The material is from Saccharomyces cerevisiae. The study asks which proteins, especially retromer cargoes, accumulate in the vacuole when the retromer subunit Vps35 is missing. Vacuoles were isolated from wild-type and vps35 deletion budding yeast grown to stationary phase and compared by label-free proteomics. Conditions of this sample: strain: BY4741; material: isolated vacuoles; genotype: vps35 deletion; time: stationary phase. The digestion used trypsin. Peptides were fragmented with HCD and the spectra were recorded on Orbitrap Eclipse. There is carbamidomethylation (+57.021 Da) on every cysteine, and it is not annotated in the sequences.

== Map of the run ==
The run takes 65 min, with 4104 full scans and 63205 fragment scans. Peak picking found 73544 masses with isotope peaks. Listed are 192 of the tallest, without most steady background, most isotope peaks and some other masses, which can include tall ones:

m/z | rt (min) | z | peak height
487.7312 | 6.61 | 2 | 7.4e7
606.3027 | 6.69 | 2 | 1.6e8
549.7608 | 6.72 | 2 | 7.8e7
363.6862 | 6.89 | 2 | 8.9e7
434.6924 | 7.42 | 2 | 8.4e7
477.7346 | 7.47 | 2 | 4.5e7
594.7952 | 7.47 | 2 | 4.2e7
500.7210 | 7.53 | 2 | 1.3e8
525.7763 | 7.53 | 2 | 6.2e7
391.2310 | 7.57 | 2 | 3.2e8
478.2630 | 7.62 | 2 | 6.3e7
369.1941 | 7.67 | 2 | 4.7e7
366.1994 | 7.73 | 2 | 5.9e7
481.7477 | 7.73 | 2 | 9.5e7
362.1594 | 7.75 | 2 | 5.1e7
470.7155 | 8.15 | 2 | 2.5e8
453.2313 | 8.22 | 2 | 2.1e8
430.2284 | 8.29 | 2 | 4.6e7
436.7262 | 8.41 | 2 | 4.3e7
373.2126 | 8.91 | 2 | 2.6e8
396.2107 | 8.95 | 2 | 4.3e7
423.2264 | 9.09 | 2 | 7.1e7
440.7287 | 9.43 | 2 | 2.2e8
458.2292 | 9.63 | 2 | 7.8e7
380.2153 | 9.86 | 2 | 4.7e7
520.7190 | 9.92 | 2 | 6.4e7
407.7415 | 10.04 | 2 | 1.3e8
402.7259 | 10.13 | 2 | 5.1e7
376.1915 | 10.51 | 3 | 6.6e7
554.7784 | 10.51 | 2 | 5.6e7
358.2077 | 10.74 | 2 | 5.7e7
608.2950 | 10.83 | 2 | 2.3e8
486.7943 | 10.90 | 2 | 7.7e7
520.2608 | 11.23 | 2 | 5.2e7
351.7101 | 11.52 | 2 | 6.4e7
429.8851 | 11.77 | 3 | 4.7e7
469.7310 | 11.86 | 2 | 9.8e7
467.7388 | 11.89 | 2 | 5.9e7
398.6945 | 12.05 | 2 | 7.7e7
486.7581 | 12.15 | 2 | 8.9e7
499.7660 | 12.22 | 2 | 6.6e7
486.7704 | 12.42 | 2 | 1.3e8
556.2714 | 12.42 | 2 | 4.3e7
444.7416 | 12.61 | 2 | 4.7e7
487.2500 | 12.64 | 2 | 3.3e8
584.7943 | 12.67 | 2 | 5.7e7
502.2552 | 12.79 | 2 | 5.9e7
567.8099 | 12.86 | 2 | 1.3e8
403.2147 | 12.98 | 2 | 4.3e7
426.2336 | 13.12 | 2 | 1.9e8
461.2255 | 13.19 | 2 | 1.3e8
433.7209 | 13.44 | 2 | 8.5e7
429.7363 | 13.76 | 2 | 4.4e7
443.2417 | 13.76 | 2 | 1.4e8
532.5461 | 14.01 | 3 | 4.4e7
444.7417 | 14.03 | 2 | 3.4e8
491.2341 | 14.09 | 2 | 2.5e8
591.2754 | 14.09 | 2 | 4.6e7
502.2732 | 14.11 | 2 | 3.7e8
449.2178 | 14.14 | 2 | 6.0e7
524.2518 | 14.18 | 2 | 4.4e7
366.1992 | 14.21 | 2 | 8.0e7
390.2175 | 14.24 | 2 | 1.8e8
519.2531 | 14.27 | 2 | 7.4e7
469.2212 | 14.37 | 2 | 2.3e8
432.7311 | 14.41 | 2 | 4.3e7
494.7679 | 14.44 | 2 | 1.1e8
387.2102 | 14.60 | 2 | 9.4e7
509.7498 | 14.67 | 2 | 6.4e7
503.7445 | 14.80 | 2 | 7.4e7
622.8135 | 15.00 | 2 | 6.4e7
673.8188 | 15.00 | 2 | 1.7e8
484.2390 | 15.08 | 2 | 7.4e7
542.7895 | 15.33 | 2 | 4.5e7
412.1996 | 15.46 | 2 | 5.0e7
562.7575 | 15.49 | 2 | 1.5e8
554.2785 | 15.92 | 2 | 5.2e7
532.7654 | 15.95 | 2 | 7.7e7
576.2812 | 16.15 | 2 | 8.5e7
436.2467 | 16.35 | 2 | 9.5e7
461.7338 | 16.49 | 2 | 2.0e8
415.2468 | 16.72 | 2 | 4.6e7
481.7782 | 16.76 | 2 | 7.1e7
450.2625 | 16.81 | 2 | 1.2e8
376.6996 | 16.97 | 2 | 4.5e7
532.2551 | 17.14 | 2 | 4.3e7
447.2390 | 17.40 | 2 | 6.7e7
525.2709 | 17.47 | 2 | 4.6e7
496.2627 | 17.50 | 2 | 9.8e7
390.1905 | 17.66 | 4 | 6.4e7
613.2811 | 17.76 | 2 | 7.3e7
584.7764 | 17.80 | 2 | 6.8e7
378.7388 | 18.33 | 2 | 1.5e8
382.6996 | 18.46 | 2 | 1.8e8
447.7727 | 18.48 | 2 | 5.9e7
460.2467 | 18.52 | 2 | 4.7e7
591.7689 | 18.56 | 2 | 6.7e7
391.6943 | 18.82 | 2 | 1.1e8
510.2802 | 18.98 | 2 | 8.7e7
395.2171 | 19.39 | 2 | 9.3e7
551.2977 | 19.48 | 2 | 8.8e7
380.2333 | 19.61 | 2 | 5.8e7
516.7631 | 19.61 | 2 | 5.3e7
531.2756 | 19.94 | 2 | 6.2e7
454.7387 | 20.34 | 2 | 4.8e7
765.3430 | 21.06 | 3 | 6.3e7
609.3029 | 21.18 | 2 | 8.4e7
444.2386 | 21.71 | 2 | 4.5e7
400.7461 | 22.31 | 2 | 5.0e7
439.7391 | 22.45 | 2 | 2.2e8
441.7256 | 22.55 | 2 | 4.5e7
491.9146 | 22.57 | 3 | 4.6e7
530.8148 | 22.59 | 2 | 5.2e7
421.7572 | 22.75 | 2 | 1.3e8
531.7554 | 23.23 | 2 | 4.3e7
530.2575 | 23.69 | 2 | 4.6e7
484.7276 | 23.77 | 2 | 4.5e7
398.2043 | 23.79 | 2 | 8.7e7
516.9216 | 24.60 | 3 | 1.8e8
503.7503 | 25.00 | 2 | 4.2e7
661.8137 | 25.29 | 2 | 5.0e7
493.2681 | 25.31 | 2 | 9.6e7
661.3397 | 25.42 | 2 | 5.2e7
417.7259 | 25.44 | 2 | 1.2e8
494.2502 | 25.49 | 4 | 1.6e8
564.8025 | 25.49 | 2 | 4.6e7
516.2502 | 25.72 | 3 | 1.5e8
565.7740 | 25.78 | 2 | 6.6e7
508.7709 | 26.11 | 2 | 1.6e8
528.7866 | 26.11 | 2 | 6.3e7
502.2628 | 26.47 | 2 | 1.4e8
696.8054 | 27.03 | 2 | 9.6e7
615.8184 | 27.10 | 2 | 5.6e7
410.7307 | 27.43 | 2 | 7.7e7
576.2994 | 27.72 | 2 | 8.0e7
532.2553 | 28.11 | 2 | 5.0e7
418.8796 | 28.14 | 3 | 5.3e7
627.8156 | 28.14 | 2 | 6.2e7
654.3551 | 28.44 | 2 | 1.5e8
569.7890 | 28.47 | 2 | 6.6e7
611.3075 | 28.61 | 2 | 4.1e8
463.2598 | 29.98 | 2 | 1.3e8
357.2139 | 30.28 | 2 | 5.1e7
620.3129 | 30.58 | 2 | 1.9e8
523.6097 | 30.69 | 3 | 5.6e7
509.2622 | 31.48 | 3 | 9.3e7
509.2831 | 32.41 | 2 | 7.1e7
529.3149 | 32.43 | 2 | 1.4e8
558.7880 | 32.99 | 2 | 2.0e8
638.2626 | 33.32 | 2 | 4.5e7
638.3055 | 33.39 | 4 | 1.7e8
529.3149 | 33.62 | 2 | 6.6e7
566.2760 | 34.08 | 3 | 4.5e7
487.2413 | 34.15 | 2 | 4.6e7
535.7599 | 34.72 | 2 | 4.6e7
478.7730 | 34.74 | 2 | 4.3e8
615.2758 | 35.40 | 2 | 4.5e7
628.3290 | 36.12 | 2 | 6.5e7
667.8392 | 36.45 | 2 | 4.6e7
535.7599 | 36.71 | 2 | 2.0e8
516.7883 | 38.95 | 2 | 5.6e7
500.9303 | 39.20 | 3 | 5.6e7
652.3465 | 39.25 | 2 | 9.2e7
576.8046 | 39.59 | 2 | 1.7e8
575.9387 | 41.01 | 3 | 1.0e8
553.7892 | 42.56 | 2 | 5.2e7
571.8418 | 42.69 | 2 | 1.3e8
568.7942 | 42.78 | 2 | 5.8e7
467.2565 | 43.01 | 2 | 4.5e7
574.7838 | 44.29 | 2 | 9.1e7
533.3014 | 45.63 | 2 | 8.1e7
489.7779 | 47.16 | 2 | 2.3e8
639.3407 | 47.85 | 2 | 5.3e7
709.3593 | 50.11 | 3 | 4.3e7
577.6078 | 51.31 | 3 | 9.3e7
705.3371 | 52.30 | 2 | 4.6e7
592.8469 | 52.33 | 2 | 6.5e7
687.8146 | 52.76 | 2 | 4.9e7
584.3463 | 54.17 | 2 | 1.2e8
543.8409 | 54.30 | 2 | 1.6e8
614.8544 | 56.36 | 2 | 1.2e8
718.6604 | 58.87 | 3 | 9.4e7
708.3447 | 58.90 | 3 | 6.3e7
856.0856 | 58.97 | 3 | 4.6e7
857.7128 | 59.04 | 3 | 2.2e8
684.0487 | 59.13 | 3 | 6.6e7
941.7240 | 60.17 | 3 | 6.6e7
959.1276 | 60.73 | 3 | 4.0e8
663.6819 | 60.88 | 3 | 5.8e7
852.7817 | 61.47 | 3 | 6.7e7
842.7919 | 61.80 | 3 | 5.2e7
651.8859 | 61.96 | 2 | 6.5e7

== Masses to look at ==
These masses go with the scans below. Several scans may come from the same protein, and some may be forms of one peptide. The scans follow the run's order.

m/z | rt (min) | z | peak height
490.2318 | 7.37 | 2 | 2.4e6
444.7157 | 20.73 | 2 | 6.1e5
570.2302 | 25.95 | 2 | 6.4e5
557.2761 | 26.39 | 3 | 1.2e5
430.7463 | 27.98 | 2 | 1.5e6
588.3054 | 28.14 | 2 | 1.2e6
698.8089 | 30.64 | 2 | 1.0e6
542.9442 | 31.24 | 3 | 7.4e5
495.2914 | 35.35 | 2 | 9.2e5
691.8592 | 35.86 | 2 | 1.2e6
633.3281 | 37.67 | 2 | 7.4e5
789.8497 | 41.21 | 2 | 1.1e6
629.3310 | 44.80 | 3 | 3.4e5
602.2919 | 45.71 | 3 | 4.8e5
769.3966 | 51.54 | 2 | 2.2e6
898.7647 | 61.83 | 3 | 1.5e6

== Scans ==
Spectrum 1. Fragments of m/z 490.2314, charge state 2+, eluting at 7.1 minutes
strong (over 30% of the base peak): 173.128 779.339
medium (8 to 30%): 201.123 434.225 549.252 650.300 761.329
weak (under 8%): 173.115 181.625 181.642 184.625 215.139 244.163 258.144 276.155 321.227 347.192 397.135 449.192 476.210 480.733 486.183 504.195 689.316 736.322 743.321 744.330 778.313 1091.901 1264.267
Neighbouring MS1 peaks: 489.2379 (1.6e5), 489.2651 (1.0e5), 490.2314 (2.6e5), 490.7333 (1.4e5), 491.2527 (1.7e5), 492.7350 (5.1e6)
Peptide candidates:
1. SLETDSAEK (confidence 99%)
Protein: A-factor-processing enzyme (STE23, Q06010)
Matched peaks: 276.155 y2, 347.192 y3, 434.225 y4, 549.252 y5, 650.300 y6, 779.339 y7, 201.123 b2, 258.144 y2-H2O, 761.329 y7-H2O, 173.128 a2

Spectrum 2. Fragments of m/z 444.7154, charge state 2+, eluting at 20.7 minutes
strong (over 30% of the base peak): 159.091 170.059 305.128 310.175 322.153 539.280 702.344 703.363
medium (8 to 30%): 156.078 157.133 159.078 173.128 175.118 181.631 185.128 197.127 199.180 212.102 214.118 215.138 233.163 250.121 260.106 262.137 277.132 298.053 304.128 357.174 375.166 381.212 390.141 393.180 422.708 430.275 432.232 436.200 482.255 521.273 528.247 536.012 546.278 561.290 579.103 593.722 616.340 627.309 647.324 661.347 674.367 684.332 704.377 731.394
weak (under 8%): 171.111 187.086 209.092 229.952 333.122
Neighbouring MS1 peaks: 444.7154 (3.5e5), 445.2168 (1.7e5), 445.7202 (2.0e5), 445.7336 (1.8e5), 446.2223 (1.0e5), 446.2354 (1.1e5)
Peptide candidates:
1. WYGTAYK (confidence 99%)
Protein: A-factor-processing enzyme (STE23, Q06010)
Matched peaks: 310.175 y2, 381.212 y3, 482.255 y4, 539.280 y5, 702.344 y6, 521.273 y5-H2O, 684.332 y6-H2O, 322.153 a2, 436.200 precursor-NH3²⁺, 159.091 imm W

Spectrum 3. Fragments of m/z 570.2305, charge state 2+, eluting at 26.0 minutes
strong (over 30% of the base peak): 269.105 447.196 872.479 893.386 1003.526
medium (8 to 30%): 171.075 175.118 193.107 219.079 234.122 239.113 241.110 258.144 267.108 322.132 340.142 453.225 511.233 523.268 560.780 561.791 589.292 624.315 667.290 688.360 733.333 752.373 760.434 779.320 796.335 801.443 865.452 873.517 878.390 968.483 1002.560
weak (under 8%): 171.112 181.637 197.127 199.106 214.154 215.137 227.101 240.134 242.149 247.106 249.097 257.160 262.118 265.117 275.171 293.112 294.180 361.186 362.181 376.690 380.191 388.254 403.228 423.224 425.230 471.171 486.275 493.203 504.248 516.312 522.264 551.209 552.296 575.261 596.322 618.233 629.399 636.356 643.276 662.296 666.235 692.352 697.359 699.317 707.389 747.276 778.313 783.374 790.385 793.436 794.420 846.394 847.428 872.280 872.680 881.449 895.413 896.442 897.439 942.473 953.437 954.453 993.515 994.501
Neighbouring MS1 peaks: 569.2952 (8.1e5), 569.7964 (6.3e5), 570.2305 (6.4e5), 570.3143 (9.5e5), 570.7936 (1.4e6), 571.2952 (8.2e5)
Peptide candidates:
1. DMPEEDFEK (confidence 98%)
Protein: A-factor-processing enzyme (STE23, Q06010)
Matched peaks: 423.224 y3, 667.290 y5, 796.335 y6, 893.386 y7, 447.196 y7²⁺, 258.144 y2-H2O, 219.079 a2
Probably co-isolated: HELMIQLQK, 2+, precursor 570.31. Ions: 267.108 b2, 275.171 y2, 380.191 b3, 388.254 y3, 511.233 b4, 516.312 y4, 624.315 b5, 629.399 y5, 752.373 b6, 760.434 y6, 865.452 b7, 873.517 y7, 993.515 b8, 1002.560 y8

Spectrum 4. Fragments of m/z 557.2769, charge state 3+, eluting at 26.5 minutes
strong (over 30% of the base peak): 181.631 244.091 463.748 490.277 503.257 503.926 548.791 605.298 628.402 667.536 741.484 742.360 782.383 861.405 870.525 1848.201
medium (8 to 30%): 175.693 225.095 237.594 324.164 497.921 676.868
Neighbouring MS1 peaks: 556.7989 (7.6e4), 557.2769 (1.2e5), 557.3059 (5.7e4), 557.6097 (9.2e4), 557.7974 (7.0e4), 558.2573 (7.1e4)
Peptide candidates: no reliable match

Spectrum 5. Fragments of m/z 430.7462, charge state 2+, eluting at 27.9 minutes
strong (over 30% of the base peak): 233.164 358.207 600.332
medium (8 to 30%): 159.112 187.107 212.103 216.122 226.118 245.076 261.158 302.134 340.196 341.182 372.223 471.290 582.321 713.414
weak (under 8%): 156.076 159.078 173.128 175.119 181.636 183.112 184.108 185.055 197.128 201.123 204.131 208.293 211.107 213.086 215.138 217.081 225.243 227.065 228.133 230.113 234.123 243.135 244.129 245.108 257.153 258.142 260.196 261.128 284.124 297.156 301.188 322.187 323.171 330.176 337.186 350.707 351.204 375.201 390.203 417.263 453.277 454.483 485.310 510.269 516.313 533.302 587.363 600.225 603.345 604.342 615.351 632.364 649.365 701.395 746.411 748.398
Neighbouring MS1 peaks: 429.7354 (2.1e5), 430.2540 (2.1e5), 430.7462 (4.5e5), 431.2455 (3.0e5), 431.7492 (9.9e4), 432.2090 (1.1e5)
Peptide candidates:
1. FIELPNK (confidence 99%)
Protein: A-factor-processing enzyme (STE23, Q06010)
Matched peaks: 358.207 y3, 471.290 y4, 713.414 y6, 261.158 b2, 390.203 b3, 600.332 b5, 244.129 y2-NH3, 340.196 y3-H2O, 341.182 y3-NH3, 453.277 y4-H2O, 582.321 b5-H2O, 233.164 a2, 184.108 int PN-CO, 212.103 int PN

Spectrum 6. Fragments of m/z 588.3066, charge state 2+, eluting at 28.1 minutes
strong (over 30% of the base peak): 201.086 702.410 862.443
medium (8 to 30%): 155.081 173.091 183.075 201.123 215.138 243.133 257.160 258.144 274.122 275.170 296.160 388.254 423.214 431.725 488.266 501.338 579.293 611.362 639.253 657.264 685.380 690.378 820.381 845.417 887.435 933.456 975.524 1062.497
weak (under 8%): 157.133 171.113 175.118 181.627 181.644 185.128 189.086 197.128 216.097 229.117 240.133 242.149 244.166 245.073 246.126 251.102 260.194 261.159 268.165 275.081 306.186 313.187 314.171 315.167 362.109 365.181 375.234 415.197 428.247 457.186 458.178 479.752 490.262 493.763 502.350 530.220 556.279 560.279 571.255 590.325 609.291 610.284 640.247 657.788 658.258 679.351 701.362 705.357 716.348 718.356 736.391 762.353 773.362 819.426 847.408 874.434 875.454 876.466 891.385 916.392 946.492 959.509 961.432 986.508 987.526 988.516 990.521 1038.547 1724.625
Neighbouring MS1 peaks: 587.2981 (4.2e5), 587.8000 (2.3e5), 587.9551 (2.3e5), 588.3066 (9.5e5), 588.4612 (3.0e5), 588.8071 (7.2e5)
Peptide candidates:
1. EALCNSLLQK (confidence 99%)
Protein: A-factor-processing enzyme (STE23, Q06010)
Matched peaks: 275.170 y2, 388.254 y3, 501.338 y4, 702.410 y6, 862.443 y7, 431.725 y7²⁺, 975.524 y8, 488.266 y8²⁺, 201.086 b2, 314.171 b3, 257.160 y2-H2O, 258.144 y2-NH3, 685.380 y6-NH3, 845.417 y7-NH3, 423.214 y7-NH3²⁺, 479.752 y8-NH3²⁺, 183.075 b2-H2O, 296.160 b3-H2O, 657.264 b6-H2O, 173.091 a2, 157.133 int AL-CO, 185.128 int AL, 201.123 int SL, 242.149 int LQ, 246.126 int LC-CO, 274.122 int LC, 275.081 int CN, 315.167 int NSL, 362.109 int CNS, 428.247 int NSLL

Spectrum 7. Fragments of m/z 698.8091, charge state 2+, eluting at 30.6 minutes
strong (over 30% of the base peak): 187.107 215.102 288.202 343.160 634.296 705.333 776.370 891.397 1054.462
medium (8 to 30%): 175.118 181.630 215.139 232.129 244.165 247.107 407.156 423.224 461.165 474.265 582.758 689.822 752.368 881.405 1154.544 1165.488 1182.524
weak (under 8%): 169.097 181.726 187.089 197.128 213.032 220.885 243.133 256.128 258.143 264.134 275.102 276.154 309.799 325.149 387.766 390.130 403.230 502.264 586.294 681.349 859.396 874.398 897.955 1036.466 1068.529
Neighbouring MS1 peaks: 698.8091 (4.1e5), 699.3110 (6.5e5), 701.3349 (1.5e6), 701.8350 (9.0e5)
Peptide candidates:
1. DVQYDAACADLR (confidence 99%)
Protein: A-factor-processing enzyme (STE23, Q06010)
Matched peaks: 175.118 y1, 288.202 y2, 403.230 y3, 474.265 y4, 634.296 y5, 705.333 y6, 776.370 y7, 891.397 y8, 1054.462 y9, 1182.524 y10, 215.102 b2, 343.160 b3, 1165.488 y10-NH3, 582.758 y10-H2O²⁺, 325.149 b3-H2O, 187.107 a2, 407.156 int QYD

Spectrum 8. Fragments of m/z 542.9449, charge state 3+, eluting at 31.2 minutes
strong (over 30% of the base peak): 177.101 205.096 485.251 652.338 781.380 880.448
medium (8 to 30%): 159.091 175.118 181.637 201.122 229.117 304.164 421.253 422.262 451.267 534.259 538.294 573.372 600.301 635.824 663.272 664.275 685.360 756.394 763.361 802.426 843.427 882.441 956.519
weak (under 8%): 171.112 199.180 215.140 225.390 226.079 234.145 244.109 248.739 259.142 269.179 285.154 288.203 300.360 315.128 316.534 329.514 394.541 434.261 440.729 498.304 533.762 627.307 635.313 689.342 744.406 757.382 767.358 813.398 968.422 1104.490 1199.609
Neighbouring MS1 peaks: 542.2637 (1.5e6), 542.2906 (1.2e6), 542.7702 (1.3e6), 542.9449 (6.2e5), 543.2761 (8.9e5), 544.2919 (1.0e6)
Peptide candidates:
1. LGWANELSAGGHTVSK (confidence 99%)
Protein: A-factor-processing enzyme (STE23, Q06010)
Matched peaks: 234.145 y2, 434.261 y4, 685.360 y7, 756.394 y8, 843.427 y9, 956.519 y10, 1199.609 y12, 600.301 y12²⁺, 635.824 y13²⁺, 757.382 y15²⁺, 171.112 b2, 627.307 y13-NH3²⁺, 767.358 b7-NH3, 159.091 imm W

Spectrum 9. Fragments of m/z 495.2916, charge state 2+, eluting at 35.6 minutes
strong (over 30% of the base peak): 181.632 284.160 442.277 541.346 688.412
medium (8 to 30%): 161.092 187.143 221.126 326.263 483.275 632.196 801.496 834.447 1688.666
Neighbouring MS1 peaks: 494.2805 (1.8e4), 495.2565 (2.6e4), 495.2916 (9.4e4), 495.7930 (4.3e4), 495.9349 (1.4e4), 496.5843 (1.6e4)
Peptide candidates:
1. STLFVAPVR (confidence 99%)
Protein: A-factor-processing enzyme (STE23, Q06010)
Matched peaks: 442.277 y4, 541.346 y5, 688.412 y6, 801.496 y7, 284.160 b3-H2O, 161.092 a2

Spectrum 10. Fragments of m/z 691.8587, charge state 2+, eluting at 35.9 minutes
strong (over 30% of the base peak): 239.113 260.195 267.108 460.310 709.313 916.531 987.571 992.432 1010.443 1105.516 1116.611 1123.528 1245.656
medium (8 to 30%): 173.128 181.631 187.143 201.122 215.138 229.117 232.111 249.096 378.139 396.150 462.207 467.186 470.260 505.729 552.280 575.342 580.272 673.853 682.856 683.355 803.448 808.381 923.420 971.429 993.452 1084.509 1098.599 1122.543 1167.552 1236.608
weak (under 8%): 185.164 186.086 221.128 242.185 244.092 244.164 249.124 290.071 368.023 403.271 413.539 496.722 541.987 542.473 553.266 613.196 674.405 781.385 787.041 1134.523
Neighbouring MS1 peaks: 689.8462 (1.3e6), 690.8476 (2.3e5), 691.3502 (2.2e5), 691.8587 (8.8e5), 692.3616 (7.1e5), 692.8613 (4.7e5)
Peptide candidates:
1. HEEALEVDSLIK (confidence 99%)
Protein: A-factor-processing enzyme (STE23, Q06010)
Matched peaks: 260.195 y2, 460.310 y4, 575.342 y5, 674.405 y6, 803.448 y7, 916.531 y8, 987.571 y9, 1116.611 y10, 1245.656 y11, 267.108 b2, 396.150 b3, 467.186 b4, 580.272 b5, 709.313 b6, 808.381 b7, 462.207 b8²⁺, 1010.443 b9, 505.729 b9²⁺, 1123.528 b10, 1236.608 b11, 242.185 y2-H2O, 1098.599 y10-H2O, 249.096 b2-H2O, 378.139 b3-H2O, 992.432 b9-H2O, 496.722 b9-H2O²⁺, 1105.516 b10-H2O, 553.266 b10-H2O²⁺, 239.113 a2, 682.856 precursor-H2O²⁺, 683.355 precursor-NH3²⁺, 173.128 int SL-CO, 201.122 int SL, 229.117 int EV

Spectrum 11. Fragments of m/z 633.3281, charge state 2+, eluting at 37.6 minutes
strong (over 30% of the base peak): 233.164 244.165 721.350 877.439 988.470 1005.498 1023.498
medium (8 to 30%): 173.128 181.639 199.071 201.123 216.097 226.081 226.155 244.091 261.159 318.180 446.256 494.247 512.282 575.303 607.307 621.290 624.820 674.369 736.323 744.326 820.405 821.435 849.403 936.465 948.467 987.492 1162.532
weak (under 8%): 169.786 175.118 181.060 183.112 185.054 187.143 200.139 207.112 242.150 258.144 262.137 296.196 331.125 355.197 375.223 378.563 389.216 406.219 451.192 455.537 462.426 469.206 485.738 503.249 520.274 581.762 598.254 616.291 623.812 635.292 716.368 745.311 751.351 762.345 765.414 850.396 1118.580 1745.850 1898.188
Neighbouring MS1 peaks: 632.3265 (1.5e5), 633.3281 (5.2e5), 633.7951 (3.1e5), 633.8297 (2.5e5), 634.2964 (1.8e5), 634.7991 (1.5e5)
Peptide candidates:
1. FLQGVNSFEPK (confidence 99%)
Protein: A-factor-processing enzyme (STE23, Q06010)
Matched peaks: 244.165 y2, 520.274 y4, 607.307 y5, 721.350 y6, 877.439 y8, 1005.498 y9, 503.249 y9²⁺, 1118.580 y10, 261.159 b2, 389.216 b3, 226.155 y2-H2O, 355.197 y3-H2O, 987.492 y9-H2O, 988.470 y9-NH3, 494.247 y9-H2O²⁺, 233.164 a2, 624.820 precursor-NH3²⁺, 242.150 int LQ
Probably co-isolated: NESDFVEALDK, 2+, precursor 633.79. Ions: 244.091 b2, 262.137 y2, 331.125 b3, 375.223 y3, 446.256 y4, 575.303 y5, 674.369 y6, 821.435 y7, 936.465 y8, 1023.498 y9

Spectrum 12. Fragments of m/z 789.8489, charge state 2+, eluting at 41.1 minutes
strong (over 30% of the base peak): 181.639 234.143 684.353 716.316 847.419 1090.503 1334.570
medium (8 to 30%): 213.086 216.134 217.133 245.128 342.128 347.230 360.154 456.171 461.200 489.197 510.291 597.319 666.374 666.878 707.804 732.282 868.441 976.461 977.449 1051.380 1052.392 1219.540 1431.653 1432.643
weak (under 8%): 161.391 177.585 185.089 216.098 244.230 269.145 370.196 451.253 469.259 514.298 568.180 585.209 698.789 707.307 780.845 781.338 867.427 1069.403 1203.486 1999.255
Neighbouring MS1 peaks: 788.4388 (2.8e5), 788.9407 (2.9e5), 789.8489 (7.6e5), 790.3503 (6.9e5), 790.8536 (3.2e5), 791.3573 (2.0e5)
Peptide candidates:
1. FPDENEYSSYLSK (confidence 99%)
Protein: A-factor-processing enzyme (STE23, Q06010)
Matched peaks: 234.143 y2, 347.230 y3, 510.291 y4, 597.319 y5, 684.353 y6, 847.419 y7, 976.461 y8, 1090.503 y9, 1219.540 y10, 1334.570 y11, 716.316 y12²⁺, 245.128 b2, 360.154 b3, 489.197 b4, 732.282 b6, 1069.403 b9, 216.134 y2-H2O, 707.307 y12-H2O²⁺, 707.804 y12-NH3²⁺, 1052.392 b9-NH3, 217.133 a2, 461.200 a4, 780.845 precursor-H2O²⁺, 781.338 precursor-NH3²⁺, 213.086 int PD, 342.128 int PDE, 456.171 int PDEN

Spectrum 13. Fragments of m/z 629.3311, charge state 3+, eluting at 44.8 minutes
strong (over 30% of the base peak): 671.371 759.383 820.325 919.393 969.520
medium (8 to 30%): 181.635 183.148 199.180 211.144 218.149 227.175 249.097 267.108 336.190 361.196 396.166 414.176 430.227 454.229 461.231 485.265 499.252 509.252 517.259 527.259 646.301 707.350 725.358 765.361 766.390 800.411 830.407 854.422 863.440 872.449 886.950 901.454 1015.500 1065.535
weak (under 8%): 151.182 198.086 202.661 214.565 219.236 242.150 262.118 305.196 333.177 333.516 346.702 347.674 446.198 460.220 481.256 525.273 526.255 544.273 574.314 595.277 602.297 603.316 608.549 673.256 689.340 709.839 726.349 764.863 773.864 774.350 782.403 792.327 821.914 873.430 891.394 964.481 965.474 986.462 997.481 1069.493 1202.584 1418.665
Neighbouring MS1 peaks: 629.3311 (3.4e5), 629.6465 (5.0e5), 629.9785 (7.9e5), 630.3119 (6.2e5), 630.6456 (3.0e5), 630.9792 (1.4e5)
Peptide candidates:
1. ILIQSEHTTPYLEWR (confidence 99%)
Protein: A-factor-processing enzyme (STE23, Q06010)
Matched peaks: 361.196 y2, 603.316 y4, 766.390 y5, 863.440 y6, 964.481 y7, 1065.535 y8, 1202.584 y9, 1418.665 y11, 709.839 y11²⁺, 773.864 y12²⁺, 830.407 y13²⁺, 886.950 y14²⁺, 227.175 b2, 764.863 y12-H2O²⁺, 765.361 y12-NH3²⁺, 199.180 a2

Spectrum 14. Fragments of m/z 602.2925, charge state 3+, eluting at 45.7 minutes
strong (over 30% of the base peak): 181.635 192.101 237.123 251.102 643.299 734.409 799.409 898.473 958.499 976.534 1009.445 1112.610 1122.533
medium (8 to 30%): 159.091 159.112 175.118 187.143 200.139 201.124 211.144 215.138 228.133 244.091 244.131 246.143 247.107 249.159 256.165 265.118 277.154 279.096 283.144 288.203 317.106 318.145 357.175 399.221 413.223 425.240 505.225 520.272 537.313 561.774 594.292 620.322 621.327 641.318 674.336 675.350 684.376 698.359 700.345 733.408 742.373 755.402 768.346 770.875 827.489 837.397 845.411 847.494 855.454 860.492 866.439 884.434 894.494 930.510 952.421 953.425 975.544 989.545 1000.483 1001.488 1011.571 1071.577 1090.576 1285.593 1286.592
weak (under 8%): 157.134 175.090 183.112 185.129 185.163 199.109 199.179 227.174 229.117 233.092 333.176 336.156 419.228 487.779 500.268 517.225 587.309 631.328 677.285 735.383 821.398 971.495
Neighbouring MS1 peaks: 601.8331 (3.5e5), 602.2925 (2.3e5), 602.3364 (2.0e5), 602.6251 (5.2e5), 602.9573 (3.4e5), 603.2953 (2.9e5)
Peptide candidates:
1. YTAAIYLGDYNFTHR (confidence 99%)
Protein: A-factor-processing enzyme (STE23, Q06010)
Matched peaks: 175.118 y1, 413.223 y3, 674.336 y5, 837.397 y6, 952.421 y7, 1009.445 y8, 505.225 y8²⁺, 1122.533 y9, 561.774 y9²⁺, 1285.593 y10, 643.299 y10²⁺, 770.875 y13²⁺, 821.398 y14²⁺, 265.118 b2, 336.156 b3, 520.272 b5, 247.107 b2-H2O, 318.145 b3-H2O, 237.123 a2, 256.165 int AAI, 419.228 int AAIY, 953.425 y7 iso1, 1286.592 y10 iso1

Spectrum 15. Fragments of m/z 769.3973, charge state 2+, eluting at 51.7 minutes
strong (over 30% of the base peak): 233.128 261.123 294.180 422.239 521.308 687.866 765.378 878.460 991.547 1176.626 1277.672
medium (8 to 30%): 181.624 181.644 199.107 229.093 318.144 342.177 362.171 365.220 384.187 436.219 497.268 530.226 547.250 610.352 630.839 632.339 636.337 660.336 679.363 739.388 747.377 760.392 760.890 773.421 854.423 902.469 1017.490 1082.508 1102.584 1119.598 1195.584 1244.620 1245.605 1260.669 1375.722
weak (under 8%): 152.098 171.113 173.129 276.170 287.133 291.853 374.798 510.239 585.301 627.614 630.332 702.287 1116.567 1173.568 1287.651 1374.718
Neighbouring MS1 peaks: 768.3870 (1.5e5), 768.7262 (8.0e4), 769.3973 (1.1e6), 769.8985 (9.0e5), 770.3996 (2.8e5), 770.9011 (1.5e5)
Peptide candidates:
1. YPTGQLIEDVGAFK (confidence 99%)
Protein: A-factor-processing enzyme (STE23, Q06010)
Matched peaks: 294.180 y2, 365.220 y3, 422.239 y4, 521.308 y5, 636.337 y6, 765.378 y7, 878.460 y8, 991.547 y9, 1119.598 y10, 1176.626 y11, 1277.672 y12, 1374.718 y13, 687.866 y13²⁺, 261.123 b2, 362.171 b3, 547.250 b5, 660.336 b6, 773.421 b7, 902.469 b8, 1017.490 b9, 1116.567 b10, 1173.568 b11, 1244.620 b12, 276.170 y2-H2O, 747.377 y7-H2O, 1102.584 y10-NH3, 630.332 y12-H2O²⁺, 679.363 y13-NH3²⁺, 530.226 b5-NH3, 233.128 a2, 632.339 a6, 760.392 precursor-H2O²⁺, 760.890 precursor-NH3²⁺, 171.113 int PT-CO, 199.107 int PT, 287.133 int TGQ, 384.187 int PTGQ, 497.268 int PTGQL, 610.352 int PTGQLI, 630.839 y12-H2O²⁺ iso1, 1375.722 y13 iso1

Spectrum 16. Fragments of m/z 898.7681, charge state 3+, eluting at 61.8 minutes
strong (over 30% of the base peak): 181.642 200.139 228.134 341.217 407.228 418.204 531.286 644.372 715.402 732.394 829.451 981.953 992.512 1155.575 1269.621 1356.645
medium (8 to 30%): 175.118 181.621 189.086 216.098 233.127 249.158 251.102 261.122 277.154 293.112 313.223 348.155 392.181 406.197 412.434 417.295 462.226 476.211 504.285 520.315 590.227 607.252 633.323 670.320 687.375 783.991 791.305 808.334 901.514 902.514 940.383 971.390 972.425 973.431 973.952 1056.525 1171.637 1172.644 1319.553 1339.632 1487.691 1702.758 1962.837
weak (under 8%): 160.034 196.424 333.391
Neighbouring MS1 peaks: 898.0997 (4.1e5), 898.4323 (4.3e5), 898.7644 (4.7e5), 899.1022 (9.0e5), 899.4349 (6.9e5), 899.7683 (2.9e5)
Peptide candidates:
1. NLLYEVPYSQMSNYYNAIINER (confidence 99%)
Protein: A-factor-processing enzyme (STE23, Q06010)
Matched peaks: 175.118 y1, 418.204 y3, 531.286 y4, 644.372 y5, 715.402 y6, 1155.575 y9, 1269.621 y10, 1356.645 y11, 1487.691 y12, 981.953 y16²⁺, 228.134 b2, 341.217 b3, 504.285 b4, 633.323 b5, 732.394 b6, 829.451 b7, 992.512 b8, 1702.758 b14, 1339.632 y11-NH3, 670.320 y11-NH3²⁺, 973.431 y16-NH3²⁺, 1962.837 b16-NH3, 200.139 a2, 313.223 a3, 216.098 int SQ, 233.127 int PY-CO, 249.158 int LY-CO, 251.102 int YS, 261.122 int PY, 277.154 int LY, 293.112 int YE, 348.155 int PYS, 392.181 int YEV, 406.197 int LYE, 476.211 int PYSQ, 607.252 int PYSQM

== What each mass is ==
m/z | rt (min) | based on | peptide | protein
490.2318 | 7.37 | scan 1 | SLETDSAEK | STE23
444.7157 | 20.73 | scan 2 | WYGTAYK | STE23
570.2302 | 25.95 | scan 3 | DMPEEDFEK | STE23
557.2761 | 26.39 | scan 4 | unknown | -
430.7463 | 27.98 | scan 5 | FIELPNK | STE23
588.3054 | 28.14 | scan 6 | EALCNSLLQK | STE23
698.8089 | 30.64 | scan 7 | DVQYDAACADLR | STE23
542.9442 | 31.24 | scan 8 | LGWANELSAGGHTVSK | STE23
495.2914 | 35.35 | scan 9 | STLFVAPVR | STE23
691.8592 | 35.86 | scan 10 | HEEALEVDSLIK | STE23
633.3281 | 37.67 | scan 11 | FLQGVNSFEPK | STE23
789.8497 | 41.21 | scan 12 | FPDENEYSSYLSK | STE23
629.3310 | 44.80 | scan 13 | ILIQSEHTTPYLEWR | STE23
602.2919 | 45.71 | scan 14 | YTAAIYLGDYNFTHR | STE23
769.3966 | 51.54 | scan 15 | YPTGQLIEDVGAFK | STE23
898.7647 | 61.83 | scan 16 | NLLYEVPYSQMSNYYNAIINER | STE23

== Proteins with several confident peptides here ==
- Scans 1, 2, 3, 5, 6, 7, 8, 9, 10, 11, 12, 13, 14, 15 and 16: 15 peptides of A-factor-processing enzyme (STE23, Q06010). These scans cover residues 76-82, 131-143, 363-378, 495-510, 616-627, 655-665, 682-703, 745-756, 857-871, 885-893, 896-905, 916-930 and 984-1006 of its 1027 residues.